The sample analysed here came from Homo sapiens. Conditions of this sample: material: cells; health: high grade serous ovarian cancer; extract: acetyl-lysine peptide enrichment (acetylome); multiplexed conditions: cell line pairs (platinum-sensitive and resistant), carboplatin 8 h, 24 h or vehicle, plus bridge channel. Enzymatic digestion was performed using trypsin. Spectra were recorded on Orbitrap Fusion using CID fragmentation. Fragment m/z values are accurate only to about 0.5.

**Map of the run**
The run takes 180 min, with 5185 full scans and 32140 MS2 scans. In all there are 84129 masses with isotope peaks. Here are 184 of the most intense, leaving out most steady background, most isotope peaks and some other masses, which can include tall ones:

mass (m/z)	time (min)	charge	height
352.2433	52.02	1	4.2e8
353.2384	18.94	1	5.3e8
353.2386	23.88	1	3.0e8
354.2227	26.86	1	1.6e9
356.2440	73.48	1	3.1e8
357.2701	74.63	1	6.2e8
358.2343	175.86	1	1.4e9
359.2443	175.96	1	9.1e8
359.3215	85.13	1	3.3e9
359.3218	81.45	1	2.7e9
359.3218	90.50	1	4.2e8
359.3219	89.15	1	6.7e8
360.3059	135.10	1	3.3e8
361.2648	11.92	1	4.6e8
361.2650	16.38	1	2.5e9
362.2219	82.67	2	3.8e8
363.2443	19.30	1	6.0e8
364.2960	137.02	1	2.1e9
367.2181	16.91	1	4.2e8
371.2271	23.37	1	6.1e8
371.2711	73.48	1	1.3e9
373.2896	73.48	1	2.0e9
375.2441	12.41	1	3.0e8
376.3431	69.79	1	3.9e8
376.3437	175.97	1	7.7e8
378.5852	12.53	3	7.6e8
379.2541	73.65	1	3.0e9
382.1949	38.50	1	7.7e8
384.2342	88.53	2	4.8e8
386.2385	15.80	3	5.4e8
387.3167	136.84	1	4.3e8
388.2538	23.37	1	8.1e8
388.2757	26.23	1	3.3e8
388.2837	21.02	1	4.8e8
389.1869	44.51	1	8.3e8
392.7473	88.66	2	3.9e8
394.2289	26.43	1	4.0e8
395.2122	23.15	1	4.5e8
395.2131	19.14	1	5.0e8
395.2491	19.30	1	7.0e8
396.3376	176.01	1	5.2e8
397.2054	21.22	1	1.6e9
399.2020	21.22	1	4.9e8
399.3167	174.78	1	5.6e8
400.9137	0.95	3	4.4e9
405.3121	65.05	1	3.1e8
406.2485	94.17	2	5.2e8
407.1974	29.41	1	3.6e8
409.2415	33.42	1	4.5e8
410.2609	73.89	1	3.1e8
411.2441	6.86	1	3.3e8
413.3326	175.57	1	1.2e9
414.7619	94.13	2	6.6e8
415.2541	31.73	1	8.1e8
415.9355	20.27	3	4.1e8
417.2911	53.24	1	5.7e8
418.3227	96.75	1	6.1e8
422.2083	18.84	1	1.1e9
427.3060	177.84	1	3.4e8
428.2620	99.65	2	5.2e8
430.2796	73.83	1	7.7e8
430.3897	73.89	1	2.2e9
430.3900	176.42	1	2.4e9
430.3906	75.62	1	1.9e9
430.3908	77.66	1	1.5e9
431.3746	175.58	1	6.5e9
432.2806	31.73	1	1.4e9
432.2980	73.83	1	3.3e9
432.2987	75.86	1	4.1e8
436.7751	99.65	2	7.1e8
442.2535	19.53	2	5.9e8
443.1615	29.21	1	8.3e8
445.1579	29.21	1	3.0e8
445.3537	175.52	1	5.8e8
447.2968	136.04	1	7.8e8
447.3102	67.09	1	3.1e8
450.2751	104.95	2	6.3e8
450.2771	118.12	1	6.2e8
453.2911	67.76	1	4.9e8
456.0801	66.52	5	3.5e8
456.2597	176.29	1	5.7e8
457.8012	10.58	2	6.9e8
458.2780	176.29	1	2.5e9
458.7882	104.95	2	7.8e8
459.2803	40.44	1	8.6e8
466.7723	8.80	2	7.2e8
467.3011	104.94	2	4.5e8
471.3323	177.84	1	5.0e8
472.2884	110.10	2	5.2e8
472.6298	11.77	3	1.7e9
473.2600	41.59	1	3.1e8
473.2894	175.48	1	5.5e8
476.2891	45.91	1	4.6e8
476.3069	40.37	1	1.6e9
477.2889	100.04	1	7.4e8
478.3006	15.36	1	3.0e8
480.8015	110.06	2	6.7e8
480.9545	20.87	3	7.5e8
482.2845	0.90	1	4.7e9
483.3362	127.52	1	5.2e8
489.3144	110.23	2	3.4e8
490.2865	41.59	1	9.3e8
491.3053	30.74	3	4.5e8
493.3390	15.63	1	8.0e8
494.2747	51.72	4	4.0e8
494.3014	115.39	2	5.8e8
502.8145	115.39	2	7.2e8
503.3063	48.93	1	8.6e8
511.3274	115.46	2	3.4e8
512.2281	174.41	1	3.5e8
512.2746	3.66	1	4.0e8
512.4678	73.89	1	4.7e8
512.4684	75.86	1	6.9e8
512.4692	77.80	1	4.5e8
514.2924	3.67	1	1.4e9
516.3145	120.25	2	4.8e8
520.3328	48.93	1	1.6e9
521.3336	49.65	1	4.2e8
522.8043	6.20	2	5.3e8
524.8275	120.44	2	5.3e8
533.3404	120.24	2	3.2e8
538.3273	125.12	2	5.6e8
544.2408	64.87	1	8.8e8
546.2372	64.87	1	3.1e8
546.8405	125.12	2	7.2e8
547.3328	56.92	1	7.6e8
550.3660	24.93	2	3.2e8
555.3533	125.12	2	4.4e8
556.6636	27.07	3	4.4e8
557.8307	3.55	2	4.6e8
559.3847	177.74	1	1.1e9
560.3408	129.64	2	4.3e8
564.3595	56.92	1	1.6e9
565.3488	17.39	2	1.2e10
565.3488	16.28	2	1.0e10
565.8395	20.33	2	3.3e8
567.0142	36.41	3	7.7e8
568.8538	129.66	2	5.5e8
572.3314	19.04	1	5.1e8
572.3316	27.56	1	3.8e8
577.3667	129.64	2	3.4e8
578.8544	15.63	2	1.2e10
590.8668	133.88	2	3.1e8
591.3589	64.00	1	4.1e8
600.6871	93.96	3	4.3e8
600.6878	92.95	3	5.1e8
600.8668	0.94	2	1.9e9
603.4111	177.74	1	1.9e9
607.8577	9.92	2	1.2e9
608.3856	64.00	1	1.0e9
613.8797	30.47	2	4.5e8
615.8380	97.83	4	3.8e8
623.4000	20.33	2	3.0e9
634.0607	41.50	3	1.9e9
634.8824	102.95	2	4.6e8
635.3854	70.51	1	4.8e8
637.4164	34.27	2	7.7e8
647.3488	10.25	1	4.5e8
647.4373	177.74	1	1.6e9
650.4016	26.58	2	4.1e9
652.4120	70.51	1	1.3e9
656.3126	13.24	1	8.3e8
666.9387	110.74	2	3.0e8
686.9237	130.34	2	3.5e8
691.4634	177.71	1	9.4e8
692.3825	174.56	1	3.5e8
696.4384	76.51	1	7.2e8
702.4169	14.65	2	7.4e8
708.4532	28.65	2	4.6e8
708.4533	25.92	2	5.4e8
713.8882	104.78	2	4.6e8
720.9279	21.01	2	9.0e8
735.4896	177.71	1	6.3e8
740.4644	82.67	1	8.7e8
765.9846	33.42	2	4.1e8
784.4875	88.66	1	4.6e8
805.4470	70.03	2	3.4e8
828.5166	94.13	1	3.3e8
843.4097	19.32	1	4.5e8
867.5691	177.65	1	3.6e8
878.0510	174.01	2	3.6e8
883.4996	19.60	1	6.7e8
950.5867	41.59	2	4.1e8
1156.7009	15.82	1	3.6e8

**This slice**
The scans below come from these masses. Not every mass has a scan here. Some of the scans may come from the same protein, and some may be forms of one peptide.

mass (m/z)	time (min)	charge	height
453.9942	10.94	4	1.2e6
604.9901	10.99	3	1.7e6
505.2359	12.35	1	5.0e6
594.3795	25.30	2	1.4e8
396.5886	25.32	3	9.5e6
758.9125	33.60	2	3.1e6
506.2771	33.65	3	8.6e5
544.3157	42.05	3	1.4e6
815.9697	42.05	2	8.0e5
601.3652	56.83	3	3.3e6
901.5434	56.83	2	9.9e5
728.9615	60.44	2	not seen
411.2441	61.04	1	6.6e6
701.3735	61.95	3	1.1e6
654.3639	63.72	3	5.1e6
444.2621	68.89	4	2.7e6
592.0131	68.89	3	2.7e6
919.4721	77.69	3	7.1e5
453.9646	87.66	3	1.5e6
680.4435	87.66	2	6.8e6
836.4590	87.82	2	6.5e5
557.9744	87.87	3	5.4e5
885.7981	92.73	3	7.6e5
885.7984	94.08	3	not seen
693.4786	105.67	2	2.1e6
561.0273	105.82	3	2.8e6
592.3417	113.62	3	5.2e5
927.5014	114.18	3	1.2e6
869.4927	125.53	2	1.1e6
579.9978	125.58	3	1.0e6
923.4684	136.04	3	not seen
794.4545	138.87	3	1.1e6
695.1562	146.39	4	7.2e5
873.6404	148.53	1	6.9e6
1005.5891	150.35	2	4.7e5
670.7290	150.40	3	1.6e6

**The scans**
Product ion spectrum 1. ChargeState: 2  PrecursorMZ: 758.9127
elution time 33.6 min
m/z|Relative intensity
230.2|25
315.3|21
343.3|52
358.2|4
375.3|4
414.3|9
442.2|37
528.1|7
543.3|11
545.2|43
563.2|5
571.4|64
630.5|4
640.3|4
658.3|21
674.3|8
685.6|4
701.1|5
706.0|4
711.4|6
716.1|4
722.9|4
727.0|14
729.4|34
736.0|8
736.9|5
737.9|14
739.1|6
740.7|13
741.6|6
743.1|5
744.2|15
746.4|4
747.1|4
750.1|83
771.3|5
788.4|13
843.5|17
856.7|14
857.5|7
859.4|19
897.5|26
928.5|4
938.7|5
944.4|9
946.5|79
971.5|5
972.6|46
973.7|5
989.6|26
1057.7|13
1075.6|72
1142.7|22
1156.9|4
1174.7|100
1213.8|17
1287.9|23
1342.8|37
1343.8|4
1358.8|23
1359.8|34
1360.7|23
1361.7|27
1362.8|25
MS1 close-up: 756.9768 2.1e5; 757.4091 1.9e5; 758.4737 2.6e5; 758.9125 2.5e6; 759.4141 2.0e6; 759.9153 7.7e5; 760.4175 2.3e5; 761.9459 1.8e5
Matches:
1) [+229.1629]-LVESANEK[+42.0106]AER, near certain, 99%
Fragment ions:
  375.3 y3
  545.2 y4
  674.3 y5
  788.4 y6
  859.4 y7
  946.5 y8
  1075.6 y9
  1174.7 y10
  343.3 b1
  442.2 b2
  571.4 b3
  658.3 b4
  729.4 b5
  843.5 b6
  972.6 b7
  1142.7 b8
  1213.8 b9
  1342.8 b10
  358.2 y3-NH3
  928.5 y8-H2O
  711.4 b5-H2O
  315.3 a1
  414.3 a2
  543.3 a3
  630.5 a4
  750.1 parent-H2O(2+)
  973.7 b7+i
  1343.8 b10+i

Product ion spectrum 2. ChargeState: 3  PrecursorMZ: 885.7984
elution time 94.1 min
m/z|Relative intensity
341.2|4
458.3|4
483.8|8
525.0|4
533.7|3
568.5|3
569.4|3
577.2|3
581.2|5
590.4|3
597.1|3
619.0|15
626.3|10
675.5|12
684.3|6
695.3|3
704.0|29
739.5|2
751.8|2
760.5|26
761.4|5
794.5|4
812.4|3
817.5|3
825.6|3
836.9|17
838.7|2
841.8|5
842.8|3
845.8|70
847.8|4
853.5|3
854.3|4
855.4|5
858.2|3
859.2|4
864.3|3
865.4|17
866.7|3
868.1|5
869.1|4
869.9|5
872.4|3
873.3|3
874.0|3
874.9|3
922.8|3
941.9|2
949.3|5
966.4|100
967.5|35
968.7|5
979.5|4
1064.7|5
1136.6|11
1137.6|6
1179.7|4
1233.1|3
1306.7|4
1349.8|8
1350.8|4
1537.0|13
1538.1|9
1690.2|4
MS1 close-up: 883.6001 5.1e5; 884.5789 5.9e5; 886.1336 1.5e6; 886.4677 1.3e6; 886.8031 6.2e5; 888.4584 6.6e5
Matches:
1) [+229.1629]-VEPAPAANSLGLGLK[+42.0106]PGQSM[+15.9949]MGSR, toss-up, 50%
2) [+229.1629]-VEPAPAANSLGLGLK[+42.0106]PGQSMM[+15.9949]GSR, toss-up, 45%
Localization is not certain.
Fragment ions (top candidate):
  684.3 y6
  812.4 y7
  966.4 y9
  483.8 y9(2+)
  1136.6 y10
  1306.7 y12
  458.3 b2
  626.3 b4
  794.5 b6
  865.4 b7
  979.5 b8
  1179.7 b10
  619.0 b11(2+)
  1349.8 b12
  675.5 b12(2+)
  704.0 b13(2+)
  760.5 b14(2+)
  845.8 b15(2+)
  949.3 y9-NH3
  836.9 b15-H2O(2+) or b15-NH3(2+)
  967.5 y9+i
  1137.6 y10+i
  1350.8 b12+i

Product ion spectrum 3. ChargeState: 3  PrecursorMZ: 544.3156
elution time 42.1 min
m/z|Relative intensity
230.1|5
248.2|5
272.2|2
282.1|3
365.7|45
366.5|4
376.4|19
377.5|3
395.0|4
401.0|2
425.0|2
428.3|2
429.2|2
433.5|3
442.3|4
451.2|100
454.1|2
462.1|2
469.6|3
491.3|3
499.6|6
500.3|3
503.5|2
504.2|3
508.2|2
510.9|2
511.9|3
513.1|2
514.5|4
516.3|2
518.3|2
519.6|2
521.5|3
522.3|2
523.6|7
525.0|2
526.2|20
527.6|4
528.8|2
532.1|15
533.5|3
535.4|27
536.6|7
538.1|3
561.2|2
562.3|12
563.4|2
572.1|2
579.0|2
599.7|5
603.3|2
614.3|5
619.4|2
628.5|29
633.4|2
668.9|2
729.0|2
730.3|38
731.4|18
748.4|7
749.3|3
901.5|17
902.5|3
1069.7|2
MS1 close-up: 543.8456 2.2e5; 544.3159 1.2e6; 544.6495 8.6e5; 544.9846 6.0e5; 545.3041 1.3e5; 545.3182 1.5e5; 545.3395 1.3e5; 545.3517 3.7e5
Matches:
1) [+229.1629]-QASSQK[+42.0106]PAWK[+229.1629], near certain, 99%
Fragment ions:
  376.4 y1
  562.3 y2
  633.4 y3
  730.3 y4
  365.7 y4(2+)
  516.3 b3
  603.3 b4
  901.5 b6
  1069.7 b8
  535.4 b8(2+)
  526.2 b8-H2O(2+)
  451.2 b6(2+) or y5(2+)
  628.5 b9(2+) or y9-H2O(2+)
  377.5 y1+i
  563.4 y2+i
  902.5 b6+i

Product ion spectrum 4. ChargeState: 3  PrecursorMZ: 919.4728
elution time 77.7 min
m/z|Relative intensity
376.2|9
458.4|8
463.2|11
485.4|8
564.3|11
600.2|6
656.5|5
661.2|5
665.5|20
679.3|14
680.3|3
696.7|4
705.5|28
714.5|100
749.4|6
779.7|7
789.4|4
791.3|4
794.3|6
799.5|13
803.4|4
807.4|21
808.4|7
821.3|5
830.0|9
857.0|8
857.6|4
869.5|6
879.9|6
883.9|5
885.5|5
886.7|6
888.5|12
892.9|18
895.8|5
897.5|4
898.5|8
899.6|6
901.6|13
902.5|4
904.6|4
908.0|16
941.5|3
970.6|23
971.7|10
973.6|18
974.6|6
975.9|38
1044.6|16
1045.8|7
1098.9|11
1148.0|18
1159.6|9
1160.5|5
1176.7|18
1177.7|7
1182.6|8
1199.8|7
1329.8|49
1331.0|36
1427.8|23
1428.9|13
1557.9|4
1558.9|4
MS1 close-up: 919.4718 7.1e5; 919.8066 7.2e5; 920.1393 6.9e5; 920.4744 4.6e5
Matches:
1) [+229.1629]-VGVGTC[+57.0215]GIADK[+42.0106]PMTQYQDTSK[+229.1629], near certain, 99%
Fragment ions:
  376.2 y1
  463.2 y2
  564.3 y3
  679.3 y4
  807.4 y5
  970.6 y6
  1199.8 y8
  1427.8 y10
  714.5 y10(2+)
  799.5 y11(2+)
  857.0 y12(2+)
  892.9 y13(2+)
  485.4 b3
  803.4 b6
  973.6 b8
  1044.6 b9
  1159.6 b10
  1329.8 b11
  665.5 b11(2+)
  1557.9 b13
  779.7 b13(2+)
  830.0 b14(2+)
  975.9 b16(2+)
  1148.0 b19(2+)
  656.5 b11-H2O(2+)
  680.3 y4+i
  808.4 y5+i
  971.7 y6+i
  974.6 b8+i
  1045.8 b9+i
  1160.5 b10+i
  1428.9 y10+i
  1558.9 b13+i

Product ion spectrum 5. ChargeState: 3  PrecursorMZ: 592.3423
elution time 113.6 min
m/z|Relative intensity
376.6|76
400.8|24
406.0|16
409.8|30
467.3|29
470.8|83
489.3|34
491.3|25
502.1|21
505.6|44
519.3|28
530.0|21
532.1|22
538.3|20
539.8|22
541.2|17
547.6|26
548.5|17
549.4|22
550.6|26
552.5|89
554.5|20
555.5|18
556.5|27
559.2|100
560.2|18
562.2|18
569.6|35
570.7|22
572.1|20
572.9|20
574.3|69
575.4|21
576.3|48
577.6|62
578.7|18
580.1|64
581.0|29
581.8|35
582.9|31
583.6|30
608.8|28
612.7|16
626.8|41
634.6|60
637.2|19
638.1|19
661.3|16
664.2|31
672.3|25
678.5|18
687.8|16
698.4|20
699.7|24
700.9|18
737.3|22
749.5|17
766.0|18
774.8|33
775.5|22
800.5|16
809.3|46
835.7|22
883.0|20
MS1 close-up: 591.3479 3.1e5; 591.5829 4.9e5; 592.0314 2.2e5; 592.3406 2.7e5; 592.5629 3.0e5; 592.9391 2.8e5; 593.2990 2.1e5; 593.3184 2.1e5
Matches:
1) [+229.1629]-HTMVIEYIGTIIR, very likely, 90%
Fragment ions:
  559.2 y5
  672.3 y6
  698.4 b4
  470.8 b6(2+)
  552.5 b7(2+)
  608.8 b8(2+)
  687.8 b10(2+)
  560.2 y5+i

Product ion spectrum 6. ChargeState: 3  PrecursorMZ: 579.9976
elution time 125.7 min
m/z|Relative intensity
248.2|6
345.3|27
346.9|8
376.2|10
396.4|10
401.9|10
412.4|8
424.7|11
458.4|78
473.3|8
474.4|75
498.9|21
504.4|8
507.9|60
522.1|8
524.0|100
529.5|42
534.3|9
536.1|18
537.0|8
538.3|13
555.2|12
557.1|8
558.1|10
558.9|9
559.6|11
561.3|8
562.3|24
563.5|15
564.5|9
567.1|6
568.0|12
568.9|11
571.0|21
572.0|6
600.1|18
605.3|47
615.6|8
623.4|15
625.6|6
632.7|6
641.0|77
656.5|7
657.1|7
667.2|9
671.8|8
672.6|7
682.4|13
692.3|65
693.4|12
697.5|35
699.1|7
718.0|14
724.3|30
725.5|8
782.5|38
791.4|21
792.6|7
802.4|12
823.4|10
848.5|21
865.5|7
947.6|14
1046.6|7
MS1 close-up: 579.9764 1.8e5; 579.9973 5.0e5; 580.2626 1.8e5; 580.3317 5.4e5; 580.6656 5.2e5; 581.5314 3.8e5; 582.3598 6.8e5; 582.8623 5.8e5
Matches:
1) [+229.1629]-TVTAMDVVYALK[+42.0106]R, near certain, 99%
Fragment ions:
  345.3 y2
  458.4 y3
  529.5 y4
  692.3 y5
  346.9 y5(2+)
  791.4 y6
  396.4 y6(2+)
  848.5 b6
  424.7 b6(2+)
  947.6 b7
  474.4 b7(2+)
  1046.6 b8
  524.0 b8(2+)
  605.3 b9(2+)
  641.0 b10(2+)
  697.5 b11(2+)
  782.5 b12(2+)
  412.4 b2-H2O
  693.4 y5+i
  792.6 y6+i

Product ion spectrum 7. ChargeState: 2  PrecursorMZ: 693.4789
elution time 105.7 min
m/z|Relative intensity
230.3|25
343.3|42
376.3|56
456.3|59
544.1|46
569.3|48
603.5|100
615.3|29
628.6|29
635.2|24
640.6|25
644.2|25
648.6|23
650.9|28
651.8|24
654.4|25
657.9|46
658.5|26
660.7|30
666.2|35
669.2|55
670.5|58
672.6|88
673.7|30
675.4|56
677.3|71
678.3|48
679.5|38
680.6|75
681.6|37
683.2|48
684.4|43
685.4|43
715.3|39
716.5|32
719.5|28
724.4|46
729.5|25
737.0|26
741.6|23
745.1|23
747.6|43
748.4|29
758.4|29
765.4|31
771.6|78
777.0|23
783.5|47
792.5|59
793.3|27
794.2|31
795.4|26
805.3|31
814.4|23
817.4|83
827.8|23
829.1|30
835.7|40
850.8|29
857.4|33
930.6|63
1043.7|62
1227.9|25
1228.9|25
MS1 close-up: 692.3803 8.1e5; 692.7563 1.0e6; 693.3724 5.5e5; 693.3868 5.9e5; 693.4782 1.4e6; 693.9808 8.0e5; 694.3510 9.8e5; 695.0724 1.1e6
Matches:
1) [+229.1629]-LIITLGK[+42.0106]K[+229.1629], near certain, 99%
Fragment ions:
  376.3 y1
  603.5 y3
  716.5 y4
  817.4 y5
  930.6 y6
  1043.7 y7
  343.3 b1
  456.3 b2
  569.3 b3
  670.5 b4
  783.5 b5
  684.4 parent-H2O(2+)

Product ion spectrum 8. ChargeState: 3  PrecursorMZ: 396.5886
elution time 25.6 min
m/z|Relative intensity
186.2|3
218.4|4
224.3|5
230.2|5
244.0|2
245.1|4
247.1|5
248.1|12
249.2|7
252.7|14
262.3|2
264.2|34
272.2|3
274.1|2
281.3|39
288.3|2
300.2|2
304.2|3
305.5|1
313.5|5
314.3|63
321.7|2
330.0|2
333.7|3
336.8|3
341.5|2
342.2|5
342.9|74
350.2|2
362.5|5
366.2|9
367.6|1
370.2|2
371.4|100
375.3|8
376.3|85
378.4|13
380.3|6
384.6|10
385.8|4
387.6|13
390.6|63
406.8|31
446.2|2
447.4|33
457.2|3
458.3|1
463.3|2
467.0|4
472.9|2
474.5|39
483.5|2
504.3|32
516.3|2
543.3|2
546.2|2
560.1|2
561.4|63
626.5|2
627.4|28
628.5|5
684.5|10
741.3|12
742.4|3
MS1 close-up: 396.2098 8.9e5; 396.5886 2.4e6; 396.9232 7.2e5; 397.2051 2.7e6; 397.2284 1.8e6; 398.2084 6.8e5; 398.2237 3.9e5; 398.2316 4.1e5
Matches:
1) [+229.1629]-GLGK[+42.0106]GGAK[+229.1629], near certain, 99%
Fragment ions:
  376.3 y1
  447.4 y2
  504.3 y3
  252.7 y3(2+)
  561.4 y4
  281.3 y4(2+)
  366.2 y5(2+)
  627.4 b4
  314.3 b4(2+)
  684.5 b5
  342.9 b5(2+)
  371.4 b6(2+)
  406.8 b7(2+)
  390.6 parent-H2O(3+)
  628.5 b4+i

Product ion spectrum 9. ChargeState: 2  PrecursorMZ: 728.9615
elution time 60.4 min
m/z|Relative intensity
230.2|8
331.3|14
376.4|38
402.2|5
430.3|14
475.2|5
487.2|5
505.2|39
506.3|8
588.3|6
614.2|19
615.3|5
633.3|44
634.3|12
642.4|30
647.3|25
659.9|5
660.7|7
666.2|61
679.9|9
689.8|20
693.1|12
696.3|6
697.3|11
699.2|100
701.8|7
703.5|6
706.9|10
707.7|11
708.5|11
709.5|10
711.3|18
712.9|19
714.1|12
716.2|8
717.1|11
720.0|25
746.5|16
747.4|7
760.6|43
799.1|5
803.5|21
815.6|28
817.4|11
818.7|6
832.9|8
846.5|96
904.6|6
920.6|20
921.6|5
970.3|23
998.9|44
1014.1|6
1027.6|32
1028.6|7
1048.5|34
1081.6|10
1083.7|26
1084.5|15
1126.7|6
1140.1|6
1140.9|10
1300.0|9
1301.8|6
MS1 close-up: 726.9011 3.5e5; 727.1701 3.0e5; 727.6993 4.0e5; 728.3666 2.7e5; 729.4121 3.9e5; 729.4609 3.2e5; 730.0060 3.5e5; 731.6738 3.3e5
Matches:
1) [+229.1629]-TVPDGK[+42.0106]LVK[+229.1629], likely, 80%
Fragment ions:
  376.4 y1
  475.2 y2
  588.3 y3
  815.6 y5
  1027.6 y7
  1126.7 y8
  331.3 b1
  430.3 b2
  642.4 b4
  699.2 b5
  1081.6 b8
  402.2 a2
  720.0 parent-H2O(2+)
  1028.6 y7+i

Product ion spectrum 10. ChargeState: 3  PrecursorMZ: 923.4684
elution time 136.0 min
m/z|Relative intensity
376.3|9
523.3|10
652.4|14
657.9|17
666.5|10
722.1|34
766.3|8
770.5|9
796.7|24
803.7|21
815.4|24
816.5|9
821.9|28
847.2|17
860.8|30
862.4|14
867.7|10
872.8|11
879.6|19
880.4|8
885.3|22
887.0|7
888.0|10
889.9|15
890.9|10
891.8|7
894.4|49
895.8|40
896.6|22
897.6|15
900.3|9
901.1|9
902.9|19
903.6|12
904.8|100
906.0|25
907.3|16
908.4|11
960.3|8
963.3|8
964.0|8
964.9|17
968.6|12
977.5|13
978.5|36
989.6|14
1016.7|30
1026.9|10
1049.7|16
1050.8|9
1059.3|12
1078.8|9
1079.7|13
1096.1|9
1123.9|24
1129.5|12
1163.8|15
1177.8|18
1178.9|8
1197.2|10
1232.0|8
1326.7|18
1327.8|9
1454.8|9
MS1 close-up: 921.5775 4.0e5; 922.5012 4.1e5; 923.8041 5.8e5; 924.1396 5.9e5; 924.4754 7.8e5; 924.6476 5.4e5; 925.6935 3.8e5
Matches:
1) [+229.1629]-FEFLQPWHQYNAYYEFK[+229.1629], near certain, 99%
Fragment ions:
  376.3 y1
  523.3 y2
  652.4 y3
  815.4 y4
  978.5 y5
  1163.8 y7
  1326.7 y8
  1454.8 y9
  796.7 y10(2+)
  889.9 y11(2+)
  766.3 b4
  894.4 b5
  1177.8 b7
  657.9 b8(2+)
  722.1 b9(2+)
  803.7 b10(2+)
  860.8 b11(2+)
  895.8 b12(2+)
  977.5 b13(2+)
  960.3 y5-H2O
  887.0 b12-H2O(2+)
  968.6 b13-H2O(2+)
  1049.7 y6 or y14-H2O(2+)
  816.5 y4+i
  1178.9 b7+i
  1327.8 y8+i

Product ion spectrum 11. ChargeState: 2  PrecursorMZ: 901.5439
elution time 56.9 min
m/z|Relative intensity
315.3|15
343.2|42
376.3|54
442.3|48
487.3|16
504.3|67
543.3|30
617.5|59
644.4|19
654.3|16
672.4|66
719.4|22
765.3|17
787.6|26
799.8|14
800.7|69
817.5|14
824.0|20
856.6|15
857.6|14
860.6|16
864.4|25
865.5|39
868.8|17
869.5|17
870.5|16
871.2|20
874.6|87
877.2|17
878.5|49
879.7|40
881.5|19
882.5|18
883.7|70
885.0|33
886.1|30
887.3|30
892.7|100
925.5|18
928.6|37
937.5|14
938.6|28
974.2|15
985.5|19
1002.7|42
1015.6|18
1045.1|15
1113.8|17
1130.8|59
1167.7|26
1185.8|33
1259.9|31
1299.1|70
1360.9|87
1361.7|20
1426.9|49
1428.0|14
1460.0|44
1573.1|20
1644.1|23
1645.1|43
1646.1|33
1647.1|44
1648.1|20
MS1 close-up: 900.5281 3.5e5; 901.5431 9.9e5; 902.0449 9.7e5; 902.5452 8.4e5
Matches:
1) [+229.1629]-LVTEQQSK[+42.0106]IQK[+229.1629], near certain, 99%
Fragment ions:
  376.3 y1
  504.3 y2
  617.5 y3
  787.6 y4
  874.6 y5
  1002.7 y6
  1130.8 y7
  1259.9 y8
  1360.9 y9
  1460.0 y10
  343.2 b1
  442.3 b2
  543.3 b3
  672.4 b4
  800.7 b5
  928.6 b6
  1015.6 b7
  1185.8 b8
  1426.9 b10
  487.3 y2-NH3
  856.6 y5-H2O
  654.3 b4-H2O
  1167.7 b8-H2O
  315.3 a1
  644.4 a4
  892.7 parent-H2O(2+)
  1361.7 y9+i
  1428.0 b10+i

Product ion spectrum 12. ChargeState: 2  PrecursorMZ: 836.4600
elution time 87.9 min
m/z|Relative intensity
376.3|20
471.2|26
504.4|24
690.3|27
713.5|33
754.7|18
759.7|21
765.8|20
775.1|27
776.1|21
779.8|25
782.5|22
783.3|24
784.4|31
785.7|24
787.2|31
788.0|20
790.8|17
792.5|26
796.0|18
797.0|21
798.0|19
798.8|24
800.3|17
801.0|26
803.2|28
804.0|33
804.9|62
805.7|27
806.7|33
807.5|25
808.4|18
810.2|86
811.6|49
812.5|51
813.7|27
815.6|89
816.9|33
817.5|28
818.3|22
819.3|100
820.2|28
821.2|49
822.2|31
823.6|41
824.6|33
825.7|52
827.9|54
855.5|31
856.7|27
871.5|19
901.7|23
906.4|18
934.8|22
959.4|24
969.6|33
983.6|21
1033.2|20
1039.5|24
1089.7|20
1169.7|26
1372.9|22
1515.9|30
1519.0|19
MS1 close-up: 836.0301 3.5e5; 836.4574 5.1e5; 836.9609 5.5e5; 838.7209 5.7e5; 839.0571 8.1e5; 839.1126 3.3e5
Matches:
1) [+229.1629]-AK[+42.0106]LEAAIAEAEER, very likely, 90%
Fragment ions:
  504.4 y4
  817.5 y7
  959.4 y9
  471.2 b2
  713.5 b4
  784.4 b5
  855.5 b6
  1039.5 b8
  800.3 y7-NH3
  871.5 y8-NH3

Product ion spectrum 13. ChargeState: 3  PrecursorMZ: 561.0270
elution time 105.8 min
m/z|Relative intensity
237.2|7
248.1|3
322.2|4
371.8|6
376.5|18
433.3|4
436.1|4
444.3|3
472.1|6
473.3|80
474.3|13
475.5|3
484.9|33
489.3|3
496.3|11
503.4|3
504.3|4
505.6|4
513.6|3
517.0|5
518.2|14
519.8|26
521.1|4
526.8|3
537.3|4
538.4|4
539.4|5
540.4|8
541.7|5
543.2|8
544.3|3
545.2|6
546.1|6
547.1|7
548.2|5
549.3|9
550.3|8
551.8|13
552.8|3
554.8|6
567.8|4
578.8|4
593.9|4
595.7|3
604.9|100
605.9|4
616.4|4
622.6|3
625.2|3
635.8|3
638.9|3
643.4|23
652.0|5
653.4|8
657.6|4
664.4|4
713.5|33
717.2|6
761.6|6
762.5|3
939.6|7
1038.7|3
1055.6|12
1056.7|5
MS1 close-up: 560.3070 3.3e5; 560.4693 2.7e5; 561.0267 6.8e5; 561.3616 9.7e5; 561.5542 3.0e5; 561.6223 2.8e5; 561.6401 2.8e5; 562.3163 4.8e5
Matches:
1) [+229.1629]-LASVLPEVK[+42.0106]PK[+229.1629], near certain, 99%
Fragment ions:
  376.5 y1
  473.3 y2
  643.4 y3
  484.9 y6(2+)
  713.5 b5
  939.6 b7
  1038.7 b8
  519.8 b8(2+)
  604.9 b9(2+)
  653.4 b10(2+)
  474.3 y2+i

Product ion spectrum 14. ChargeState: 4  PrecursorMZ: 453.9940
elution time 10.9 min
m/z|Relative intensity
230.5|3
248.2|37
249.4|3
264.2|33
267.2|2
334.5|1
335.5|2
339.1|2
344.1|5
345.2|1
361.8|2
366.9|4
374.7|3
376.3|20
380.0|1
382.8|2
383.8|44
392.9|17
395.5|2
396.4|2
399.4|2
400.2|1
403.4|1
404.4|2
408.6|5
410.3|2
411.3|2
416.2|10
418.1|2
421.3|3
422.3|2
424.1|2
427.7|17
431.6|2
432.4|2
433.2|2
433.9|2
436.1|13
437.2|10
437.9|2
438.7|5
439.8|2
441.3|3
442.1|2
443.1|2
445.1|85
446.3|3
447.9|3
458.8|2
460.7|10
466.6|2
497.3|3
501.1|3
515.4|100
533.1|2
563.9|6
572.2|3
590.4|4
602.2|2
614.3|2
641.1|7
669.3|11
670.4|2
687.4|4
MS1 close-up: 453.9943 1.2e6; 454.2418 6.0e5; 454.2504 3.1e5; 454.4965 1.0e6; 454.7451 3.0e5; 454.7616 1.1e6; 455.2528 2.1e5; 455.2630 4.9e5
Matches:
1) [+229.1629]-GEPHHELPPGSTK[+42.0106]R, near certain, 99%
Fragment ions:
  590.4 y5
  687.4 y6
  392.9 y7(2+)
  416.2 b2
  515.4 b7(2+)
  563.9 b8(2+)
  376.3 b8(3+)
  427.7 b10(3+)
  669.3 y6-H2O
  383.8 y7-H2O(2+)
  460.7 y12-H2O(3+)

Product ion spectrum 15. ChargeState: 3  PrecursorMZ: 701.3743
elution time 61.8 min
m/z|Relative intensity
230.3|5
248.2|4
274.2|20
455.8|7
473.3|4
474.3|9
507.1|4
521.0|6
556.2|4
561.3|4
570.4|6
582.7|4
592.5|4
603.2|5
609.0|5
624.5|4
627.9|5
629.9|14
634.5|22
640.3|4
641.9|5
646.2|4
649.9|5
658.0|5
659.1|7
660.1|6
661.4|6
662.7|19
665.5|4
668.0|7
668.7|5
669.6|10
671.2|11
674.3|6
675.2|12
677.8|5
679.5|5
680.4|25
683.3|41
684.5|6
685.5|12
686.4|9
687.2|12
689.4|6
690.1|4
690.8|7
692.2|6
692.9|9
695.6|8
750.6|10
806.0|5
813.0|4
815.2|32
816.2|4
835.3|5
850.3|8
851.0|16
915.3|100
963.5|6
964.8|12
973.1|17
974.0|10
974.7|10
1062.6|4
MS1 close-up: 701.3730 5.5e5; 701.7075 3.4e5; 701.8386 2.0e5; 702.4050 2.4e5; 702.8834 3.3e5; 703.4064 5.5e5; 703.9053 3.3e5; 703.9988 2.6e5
Matches:
1) [+229.1629]-GC[+57.0215]RPGK[+42.0106]IVQMTEAEVR, near certain, 99%
Fragment ions:
  274.2 y2
  474.3 y4
  835.3 y7
  963.5 y8
  1062.6 y9
  570.4 b8(2+)
  634.5 b9(2+)
  815.2 b12(2+)
  850.3 b13(2+)
  915.3 b14(2+)
  964.8 b15(2+)
  687.2 y6-NH3
  692.9 y12-H2O(2+)
  683.3 b4-NH3
  750.6 y13(2+) or b11(2+)
  695.6 parent-H2O(3+)

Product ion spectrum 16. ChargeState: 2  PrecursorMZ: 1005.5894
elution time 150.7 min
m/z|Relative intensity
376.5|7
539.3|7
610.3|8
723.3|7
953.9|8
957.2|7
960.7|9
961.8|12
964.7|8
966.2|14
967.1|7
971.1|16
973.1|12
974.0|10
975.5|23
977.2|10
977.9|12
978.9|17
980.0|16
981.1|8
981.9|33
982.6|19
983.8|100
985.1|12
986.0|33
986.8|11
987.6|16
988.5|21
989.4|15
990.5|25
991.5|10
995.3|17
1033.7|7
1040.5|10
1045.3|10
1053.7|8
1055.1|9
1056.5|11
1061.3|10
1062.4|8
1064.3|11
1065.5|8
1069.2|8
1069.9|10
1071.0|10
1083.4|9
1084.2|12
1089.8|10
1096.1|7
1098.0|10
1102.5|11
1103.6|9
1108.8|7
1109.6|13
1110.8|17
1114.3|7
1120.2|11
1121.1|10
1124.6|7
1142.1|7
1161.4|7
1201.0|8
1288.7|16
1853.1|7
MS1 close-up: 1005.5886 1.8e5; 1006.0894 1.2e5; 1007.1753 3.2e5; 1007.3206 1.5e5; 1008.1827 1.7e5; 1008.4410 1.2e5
Matches:
1) [+229.1629]-QSLETIC[+57.0215]LLLAYK[+229.1629], very likely, 90%
Fragment ions:
  376.5 y1
  539.3 y2
  610.3 y3
  723.3 y4
  1109.6 y7
  1061.3 b7
  1033.7 a7
  1062.4 b7+i

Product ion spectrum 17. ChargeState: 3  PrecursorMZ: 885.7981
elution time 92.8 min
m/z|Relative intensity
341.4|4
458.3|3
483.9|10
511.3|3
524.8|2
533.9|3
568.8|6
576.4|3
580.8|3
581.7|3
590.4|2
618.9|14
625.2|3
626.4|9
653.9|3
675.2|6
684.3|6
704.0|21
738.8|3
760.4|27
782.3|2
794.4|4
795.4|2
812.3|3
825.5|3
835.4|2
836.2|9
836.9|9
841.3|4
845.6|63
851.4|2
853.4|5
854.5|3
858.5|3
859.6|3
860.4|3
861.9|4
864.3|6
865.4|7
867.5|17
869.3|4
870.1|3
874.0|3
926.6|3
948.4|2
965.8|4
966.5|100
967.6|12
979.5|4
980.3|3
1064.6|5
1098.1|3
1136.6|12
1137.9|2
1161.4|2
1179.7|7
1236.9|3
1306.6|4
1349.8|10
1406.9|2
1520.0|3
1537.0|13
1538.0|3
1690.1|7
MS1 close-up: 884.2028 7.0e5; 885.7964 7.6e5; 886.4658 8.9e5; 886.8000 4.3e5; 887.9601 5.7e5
Matches:
1) [+229.1629]-VEPAPAANSLGLGLK[+42.0106]PGQSM[+15.9949]MGSR, toss-up, 50%
2) [+229.1629]-VEPAPAANSLGLGLK[+42.0106]PGQSMM[+15.9949]GSR, toss-up, 45%
Localization is not certain.
Fragment ions (top candidate):
  684.3 y6
  812.3 y7
  869.3 y8
  966.5 y9
  483.9 y9(2+)
  1136.6 y10
  1306.6 y12
  653.9 y12(2+)
  458.3 b2
  626.4 b4
  865.4 b7
  979.5 b8
  1179.7 b10
  618.9 b11(2+)
  1349.8 b12
  1406.9 b13
  704.0 b13(2+)
  1520.0 b14
  760.4 b14(2+)
  1690.1 b15
  845.6 b15(2+)
  851.4 y8-H2O
  948.4 y9-H2O
  836.9 b15-H2O(2+) or b15-NH3(2+)
  967.6 y9+i

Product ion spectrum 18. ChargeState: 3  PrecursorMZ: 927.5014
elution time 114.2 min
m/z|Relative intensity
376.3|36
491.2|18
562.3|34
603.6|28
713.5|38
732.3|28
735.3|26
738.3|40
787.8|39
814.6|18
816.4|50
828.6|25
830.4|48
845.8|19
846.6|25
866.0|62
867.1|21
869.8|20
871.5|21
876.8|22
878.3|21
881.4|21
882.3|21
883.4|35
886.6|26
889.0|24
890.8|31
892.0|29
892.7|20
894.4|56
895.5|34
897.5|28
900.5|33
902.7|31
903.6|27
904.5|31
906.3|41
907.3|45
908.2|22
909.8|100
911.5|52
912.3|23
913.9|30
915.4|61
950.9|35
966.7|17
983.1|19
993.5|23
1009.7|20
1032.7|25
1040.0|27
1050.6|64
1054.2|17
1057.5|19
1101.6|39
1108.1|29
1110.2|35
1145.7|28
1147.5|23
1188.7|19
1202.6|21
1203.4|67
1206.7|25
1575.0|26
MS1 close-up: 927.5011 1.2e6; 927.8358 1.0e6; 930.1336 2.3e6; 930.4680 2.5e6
Matches:
1) [+229.1629]-SIFASPESVTGK[+42.0106]VGVGTC[+57.0215]GIADK[+229.1629], near certain, 99%
Fragment ions:
  376.3 y1
  491.2 y2
  562.3 y3
  732.3 y5
  993.5 y7
  1050.6 y8
  1206.7 y10
  735.3 b5
  1147.5 b9
  1575.0 b13
  787.8 b13(2+)
  816.4 b14(2+)
  866.0 b15(2+)
  894.4 b16(2+)
  1110.2 b20(2+)
  1145.7 b21(2+)
  1203.4 b22(2+)
  1032.7 y8-H2O
  1188.7 y10-H2O
  814.6 b6-H2O
  738.3 y12(2+) or b12(2+)

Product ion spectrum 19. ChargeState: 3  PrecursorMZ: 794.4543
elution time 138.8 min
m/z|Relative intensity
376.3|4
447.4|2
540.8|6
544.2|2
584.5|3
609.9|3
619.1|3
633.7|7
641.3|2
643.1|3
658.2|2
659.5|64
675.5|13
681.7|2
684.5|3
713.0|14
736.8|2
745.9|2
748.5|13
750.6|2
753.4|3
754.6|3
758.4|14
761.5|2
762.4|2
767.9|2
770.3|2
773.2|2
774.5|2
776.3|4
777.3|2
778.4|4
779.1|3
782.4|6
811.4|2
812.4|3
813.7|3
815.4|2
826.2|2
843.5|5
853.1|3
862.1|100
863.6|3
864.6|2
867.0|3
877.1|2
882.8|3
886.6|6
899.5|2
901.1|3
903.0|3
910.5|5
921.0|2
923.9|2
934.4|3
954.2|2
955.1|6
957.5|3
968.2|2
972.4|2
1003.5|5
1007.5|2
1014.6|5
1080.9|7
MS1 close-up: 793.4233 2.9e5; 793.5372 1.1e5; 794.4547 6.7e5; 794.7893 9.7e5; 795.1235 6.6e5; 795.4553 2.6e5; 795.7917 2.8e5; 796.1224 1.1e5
Matches:
1) [+229.1629]-AFYSIVGLSSLGAQVPDAK[+229.1629], near certain, 99%
Fragment ions:
  376.3 y1
  447.4 y2
  659.5 y4
  758.4 y5
  886.6 y6
  957.5 y7
  1014.6 y8
  684.5 b11(2+)
  713.0 b12(2+)
  748.5 b13(2+)
  862.1 b15(2+)
  675.5 b11-H2O(2+)

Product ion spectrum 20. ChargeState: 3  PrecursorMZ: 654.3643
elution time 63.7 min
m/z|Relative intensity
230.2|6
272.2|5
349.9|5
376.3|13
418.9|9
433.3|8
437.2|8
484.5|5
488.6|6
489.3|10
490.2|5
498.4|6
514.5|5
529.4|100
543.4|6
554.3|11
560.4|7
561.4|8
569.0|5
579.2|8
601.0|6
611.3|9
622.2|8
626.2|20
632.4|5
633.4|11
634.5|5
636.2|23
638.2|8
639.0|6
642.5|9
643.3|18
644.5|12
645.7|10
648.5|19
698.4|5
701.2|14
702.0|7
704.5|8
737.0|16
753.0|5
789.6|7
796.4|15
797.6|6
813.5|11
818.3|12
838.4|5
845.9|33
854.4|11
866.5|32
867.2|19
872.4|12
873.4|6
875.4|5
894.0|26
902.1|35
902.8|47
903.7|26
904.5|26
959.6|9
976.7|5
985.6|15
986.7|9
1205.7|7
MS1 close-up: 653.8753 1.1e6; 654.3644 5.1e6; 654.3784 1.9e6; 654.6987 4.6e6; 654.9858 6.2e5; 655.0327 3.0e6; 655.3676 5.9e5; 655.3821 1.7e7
Matches:
1) [+229.1629]-PGGLGSSSLYGLGASRPR, near certain, 99%
Fragment ions:
  272.2 y2
  643.3 y6
  813.5 y8
  632.4 y12(2+)
  704.5 y14(2+)
  789.6 y16(2+)
  818.3 y17(2+)
  554.3 b4
  611.3 b5
  698.4 b6
  872.4 b8
  985.6 b9
  1205.7 b11
  845.9 b16(2+)
  894.0 b17(2+)
  626.2 y6-NH3
  796.4 y8-NH3
  854.4 b8-H2O
  648.5 parent-H2O(3+)
  797.6 y8-NH3+i
  873.4 b8+i
  986.7 b9+i

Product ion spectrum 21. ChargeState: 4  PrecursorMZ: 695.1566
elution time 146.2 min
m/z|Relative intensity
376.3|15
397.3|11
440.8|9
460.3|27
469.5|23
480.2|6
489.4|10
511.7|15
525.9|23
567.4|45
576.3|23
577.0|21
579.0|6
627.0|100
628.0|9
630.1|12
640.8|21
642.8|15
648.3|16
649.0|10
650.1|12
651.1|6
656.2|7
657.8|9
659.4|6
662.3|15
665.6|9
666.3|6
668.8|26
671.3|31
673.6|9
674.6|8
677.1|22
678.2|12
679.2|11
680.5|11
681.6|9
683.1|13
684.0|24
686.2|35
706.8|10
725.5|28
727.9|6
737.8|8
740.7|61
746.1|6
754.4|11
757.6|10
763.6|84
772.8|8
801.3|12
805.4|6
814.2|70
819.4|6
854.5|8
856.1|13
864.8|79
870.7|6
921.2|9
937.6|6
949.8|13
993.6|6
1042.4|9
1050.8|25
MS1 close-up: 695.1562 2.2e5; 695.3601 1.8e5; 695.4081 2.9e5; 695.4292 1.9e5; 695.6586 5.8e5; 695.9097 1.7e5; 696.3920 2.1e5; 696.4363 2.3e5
Matches:
1) [+229.1629]-IHVVDSGLTFNLPYPLILRPQR, near certain, 99%
Fragment ions:
  627.0 y10(2+)
  740.7 y12(2+)
  814.2 y13(2+)
  864.8 y14(2+)
  921.2 y15(2+)
  949.8 y16(2+)
  1050.8 y18(2+)
  480.2 b2
  397.3 b5(2+)
  440.8 b6(2+)
  937.6 b7
  469.5 b7(2+)
  525.9 b8(2+)
  576.3 b9(2+)
  650.1 b10(2+)
  706.8 b11(2+)
  763.6 b12(2+)

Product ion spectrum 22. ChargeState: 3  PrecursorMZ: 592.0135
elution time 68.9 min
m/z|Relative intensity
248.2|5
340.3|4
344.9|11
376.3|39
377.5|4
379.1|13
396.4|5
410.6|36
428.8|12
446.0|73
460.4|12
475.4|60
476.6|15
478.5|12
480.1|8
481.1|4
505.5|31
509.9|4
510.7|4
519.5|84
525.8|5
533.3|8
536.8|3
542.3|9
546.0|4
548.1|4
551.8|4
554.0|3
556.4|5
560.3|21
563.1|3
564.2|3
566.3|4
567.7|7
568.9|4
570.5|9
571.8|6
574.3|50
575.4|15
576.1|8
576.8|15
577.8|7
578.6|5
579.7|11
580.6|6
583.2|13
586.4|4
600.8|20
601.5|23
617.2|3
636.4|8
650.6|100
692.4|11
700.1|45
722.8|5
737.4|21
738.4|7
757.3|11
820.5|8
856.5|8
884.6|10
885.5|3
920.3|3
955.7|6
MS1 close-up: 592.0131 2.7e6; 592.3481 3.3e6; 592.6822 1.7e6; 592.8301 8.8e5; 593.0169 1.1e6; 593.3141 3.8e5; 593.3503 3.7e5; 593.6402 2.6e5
Matches:
1) [+229.1629]-HLHAMAFYVVK[+229.1629], near certain, 99%
Fragment ions:
  376.3 y1
  475.4 y2
  574.3 y3
  737.4 y4
  884.6 y5
  955.7 y6
  478.5 y6(2+)
  579.7 y8(2+)
  344.9 b4(2+)
  410.6 b5(2+)
  446.0 b6(2+)
  519.5 b7(2+)
  600.8 b8(2+)
  650.6 b9(2+)
  700.1 b10(2+)
  556.4 y3-H2O
  377.5 y1+i
  575.4 y3+i
  738.4 y4+i
  885.5 y5+i

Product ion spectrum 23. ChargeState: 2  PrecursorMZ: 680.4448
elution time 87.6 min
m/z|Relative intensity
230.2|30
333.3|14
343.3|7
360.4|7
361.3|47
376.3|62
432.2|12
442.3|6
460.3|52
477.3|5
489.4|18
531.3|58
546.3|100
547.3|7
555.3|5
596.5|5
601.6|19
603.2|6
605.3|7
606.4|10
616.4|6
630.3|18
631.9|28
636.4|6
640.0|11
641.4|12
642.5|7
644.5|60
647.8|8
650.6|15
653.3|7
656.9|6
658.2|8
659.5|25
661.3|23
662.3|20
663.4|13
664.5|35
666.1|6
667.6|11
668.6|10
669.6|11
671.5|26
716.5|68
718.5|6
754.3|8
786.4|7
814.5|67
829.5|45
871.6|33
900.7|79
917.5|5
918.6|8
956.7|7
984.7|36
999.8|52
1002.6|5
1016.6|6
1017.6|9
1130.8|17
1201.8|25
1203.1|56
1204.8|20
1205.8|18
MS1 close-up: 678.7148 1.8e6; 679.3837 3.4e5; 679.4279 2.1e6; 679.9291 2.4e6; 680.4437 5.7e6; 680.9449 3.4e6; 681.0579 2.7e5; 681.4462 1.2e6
Matches:
1) [+229.1629]-MVALK[+42.0106]GIK[+229.1629], near certain, 99%
Fragment ions:
  376.3 y1
  489.4 y2
  546.3 y3
  716.5 y4
  829.5 y5
  900.7 y6
  999.8 y7
  361.3 b1
  460.3 b2
  531.3 b3
  644.5 b4
  814.5 b5
  871.6 b6
  984.7 b7
  442.3 b2-H2O
  333.3 a1
  432.2 a2
  616.4 a4
  956.7 a7
  671.5 parent-H2O(2+)
  547.3 y3+i

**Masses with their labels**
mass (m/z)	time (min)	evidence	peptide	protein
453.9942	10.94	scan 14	[+229.1629]-GEPHHELPPGSTK[+42.0106]R	TP53
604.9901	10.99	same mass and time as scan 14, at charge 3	[+229.1629]-GEPHHELPPGSTK[+42.0106]R	TP53
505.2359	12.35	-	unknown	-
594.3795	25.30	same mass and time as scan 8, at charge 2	[+229.1629]-GLGK[+42.0106]GGAK[+229.1629]	H4C1 (or a close relative)
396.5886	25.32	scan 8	[+229.1629]-GLGK[+42.0106]GGAK[+229.1629]	H4C1 (or a close relative)
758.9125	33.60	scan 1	[+229.1629]-LVESANEK[+42.0106]AER	KMT2D
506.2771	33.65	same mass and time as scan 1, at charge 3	[+229.1629]-LVESANEK[+42.0106]AER	KMT2D
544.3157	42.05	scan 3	[+229.1629]-QASSQK[+42.0106]PAWK[+229.1629]	ILKAP
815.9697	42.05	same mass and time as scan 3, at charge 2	[+229.1629]-QASSQK[+42.0106]PAWK[+229.1629]	ILKAP
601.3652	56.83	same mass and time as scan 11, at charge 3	[+229.1629]-LVTEQQSK[+42.0106]IQK[+229.1629]	KMT2D
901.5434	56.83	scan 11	[+229.1629]-LVTEQQSK[+42.0106]IQK[+229.1629]	KMT2D
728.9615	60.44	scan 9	[+229.1629]-TVPDGK[+42.0106]LVK[+229.1629] (uncertain)	SFSWAP, if the peptide is right
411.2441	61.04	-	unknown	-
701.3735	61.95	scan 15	[+229.1629]-GC[+57.0215]RPGK[+42.0106]IVQMTEAEVR	PPP1CB
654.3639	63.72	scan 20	[+229.1629]-PGGLGSSSLYGLGASRPR	KRT7 (or a close relative)
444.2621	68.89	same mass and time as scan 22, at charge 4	[+229.1629]-HLHAMAFYVVK[+229.1629]	MALSU1
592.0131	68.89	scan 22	[+229.1629]-HLHAMAFYVVK[+229.1629]	MALSU1
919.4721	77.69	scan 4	[+229.1629]-VGVGTC[+57.0215]GIADK[+42.0106]PMTQYQDTSK[+229.1629]	SMNDC1
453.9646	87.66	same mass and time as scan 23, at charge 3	[+229.1629]-MVALK[+42.0106]GIK[+229.1629]	KMT2D
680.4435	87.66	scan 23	[+229.1629]-MVALK[+42.0106]GIK[+229.1629]	KMT2D
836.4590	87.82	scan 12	[+229.1629]-AK[+42.0106]LEAAIAEAEER	KRT7 (or a close relative)
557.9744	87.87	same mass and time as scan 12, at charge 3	[+229.1629]-AK[+42.0106]LEAAIAEAEER	KRT7 (or a close relative)
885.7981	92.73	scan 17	[+229.1629]-VEPAPAANSLGLGLK[+42.0106]PGQSM[+15.9949]MGSR (site uncertain)	KMT2D
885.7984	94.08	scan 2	[+229.1629]-VEPAPAANSLGLGLK[+42.0106]PGQSM[+15.9949]MGSR (site uncertain)	KMT2D
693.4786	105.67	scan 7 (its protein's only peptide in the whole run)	[+229.1629]-LIITLGK[+42.0106]K[+229.1629]	CHD9 (rests on one peptide)
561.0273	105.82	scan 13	[+229.1629]-LASVLPEVK[+42.0106]PK[+229.1629]	KMT2D
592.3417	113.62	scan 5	[+229.1629]-HTMVIEYIGTIIR	KMT2D (or a close relative)
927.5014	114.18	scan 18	[+229.1629]-SIFASPESVTGK[+42.0106]VGVGTC[+57.0215]GIADK[+229.1629]	SMNDC1
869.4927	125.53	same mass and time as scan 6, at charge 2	[+229.1629]-TVTAMDVVYALK[+42.0106]R	H4C1
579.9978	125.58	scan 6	[+229.1629]-TVTAMDVVYALK[+42.0106]R	H4C1
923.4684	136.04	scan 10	[+229.1629]-FEFLQPWHQYNAYYEFK[+229.1629]	SFSWAP
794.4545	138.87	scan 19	[+229.1629]-AFYSIVGLSSLGAQVPDAK[+229.1629]	RPN2
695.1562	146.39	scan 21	[+229.1629]-IHVVDSGLTFNLPYPLILRPQR	PLA2G4A
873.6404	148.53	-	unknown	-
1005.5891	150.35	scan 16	[+229.1629]-QSLETIC[+57.0215]LLLAYK[+229.1629]	PPP1CB (or a close relative)
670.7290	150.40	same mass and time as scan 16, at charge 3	[+229.1629]-QSLETIC[+57.0215]LLLAYK[+229.1629]	PPP1CB (or a close relative)

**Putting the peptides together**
- Scans 1, 2, 5, 11, 13, 17 and 23: 6 peptides of Histone-lysine N-methyltransferase 2D (KMT2D, O14686). These scans cover residues 3072-3082, 3111-3121, 3141-3164, 3429-3436, 3566-3576 and 5420-5432 of its 5537 residues. 1 of the peptides could also come from a close relative.
- Scans 4 and 18: 2 peptides of Survival of motor neuron-related-splicing factor 30 (SMNDC1, O75940). These scans cover residues 197-229 of its 238 residues.
- Scans 6 and 8: 2 peptides of Histone H4 (H4C1, P62805). These scans cover residues 10-17 and 81-93 of its 103 residues. 1 of the peptides could also come from a close relative.
- Scans 12 and 20: 2 peptides of Keratin, type II cytoskeletal 7 (KRT7, P08729). These scans cover residues 31-48 and 330-342 of its 469 residues.
- Scans 15 and 16: 2 peptides of Serine/threonine-protein phosphatase PP1-beta catalytic subunit (PPP1CB, P62140). These scans cover residues 20-35 and 98-110 of its 327 residues. 1 of the peptides could also come from a close relative.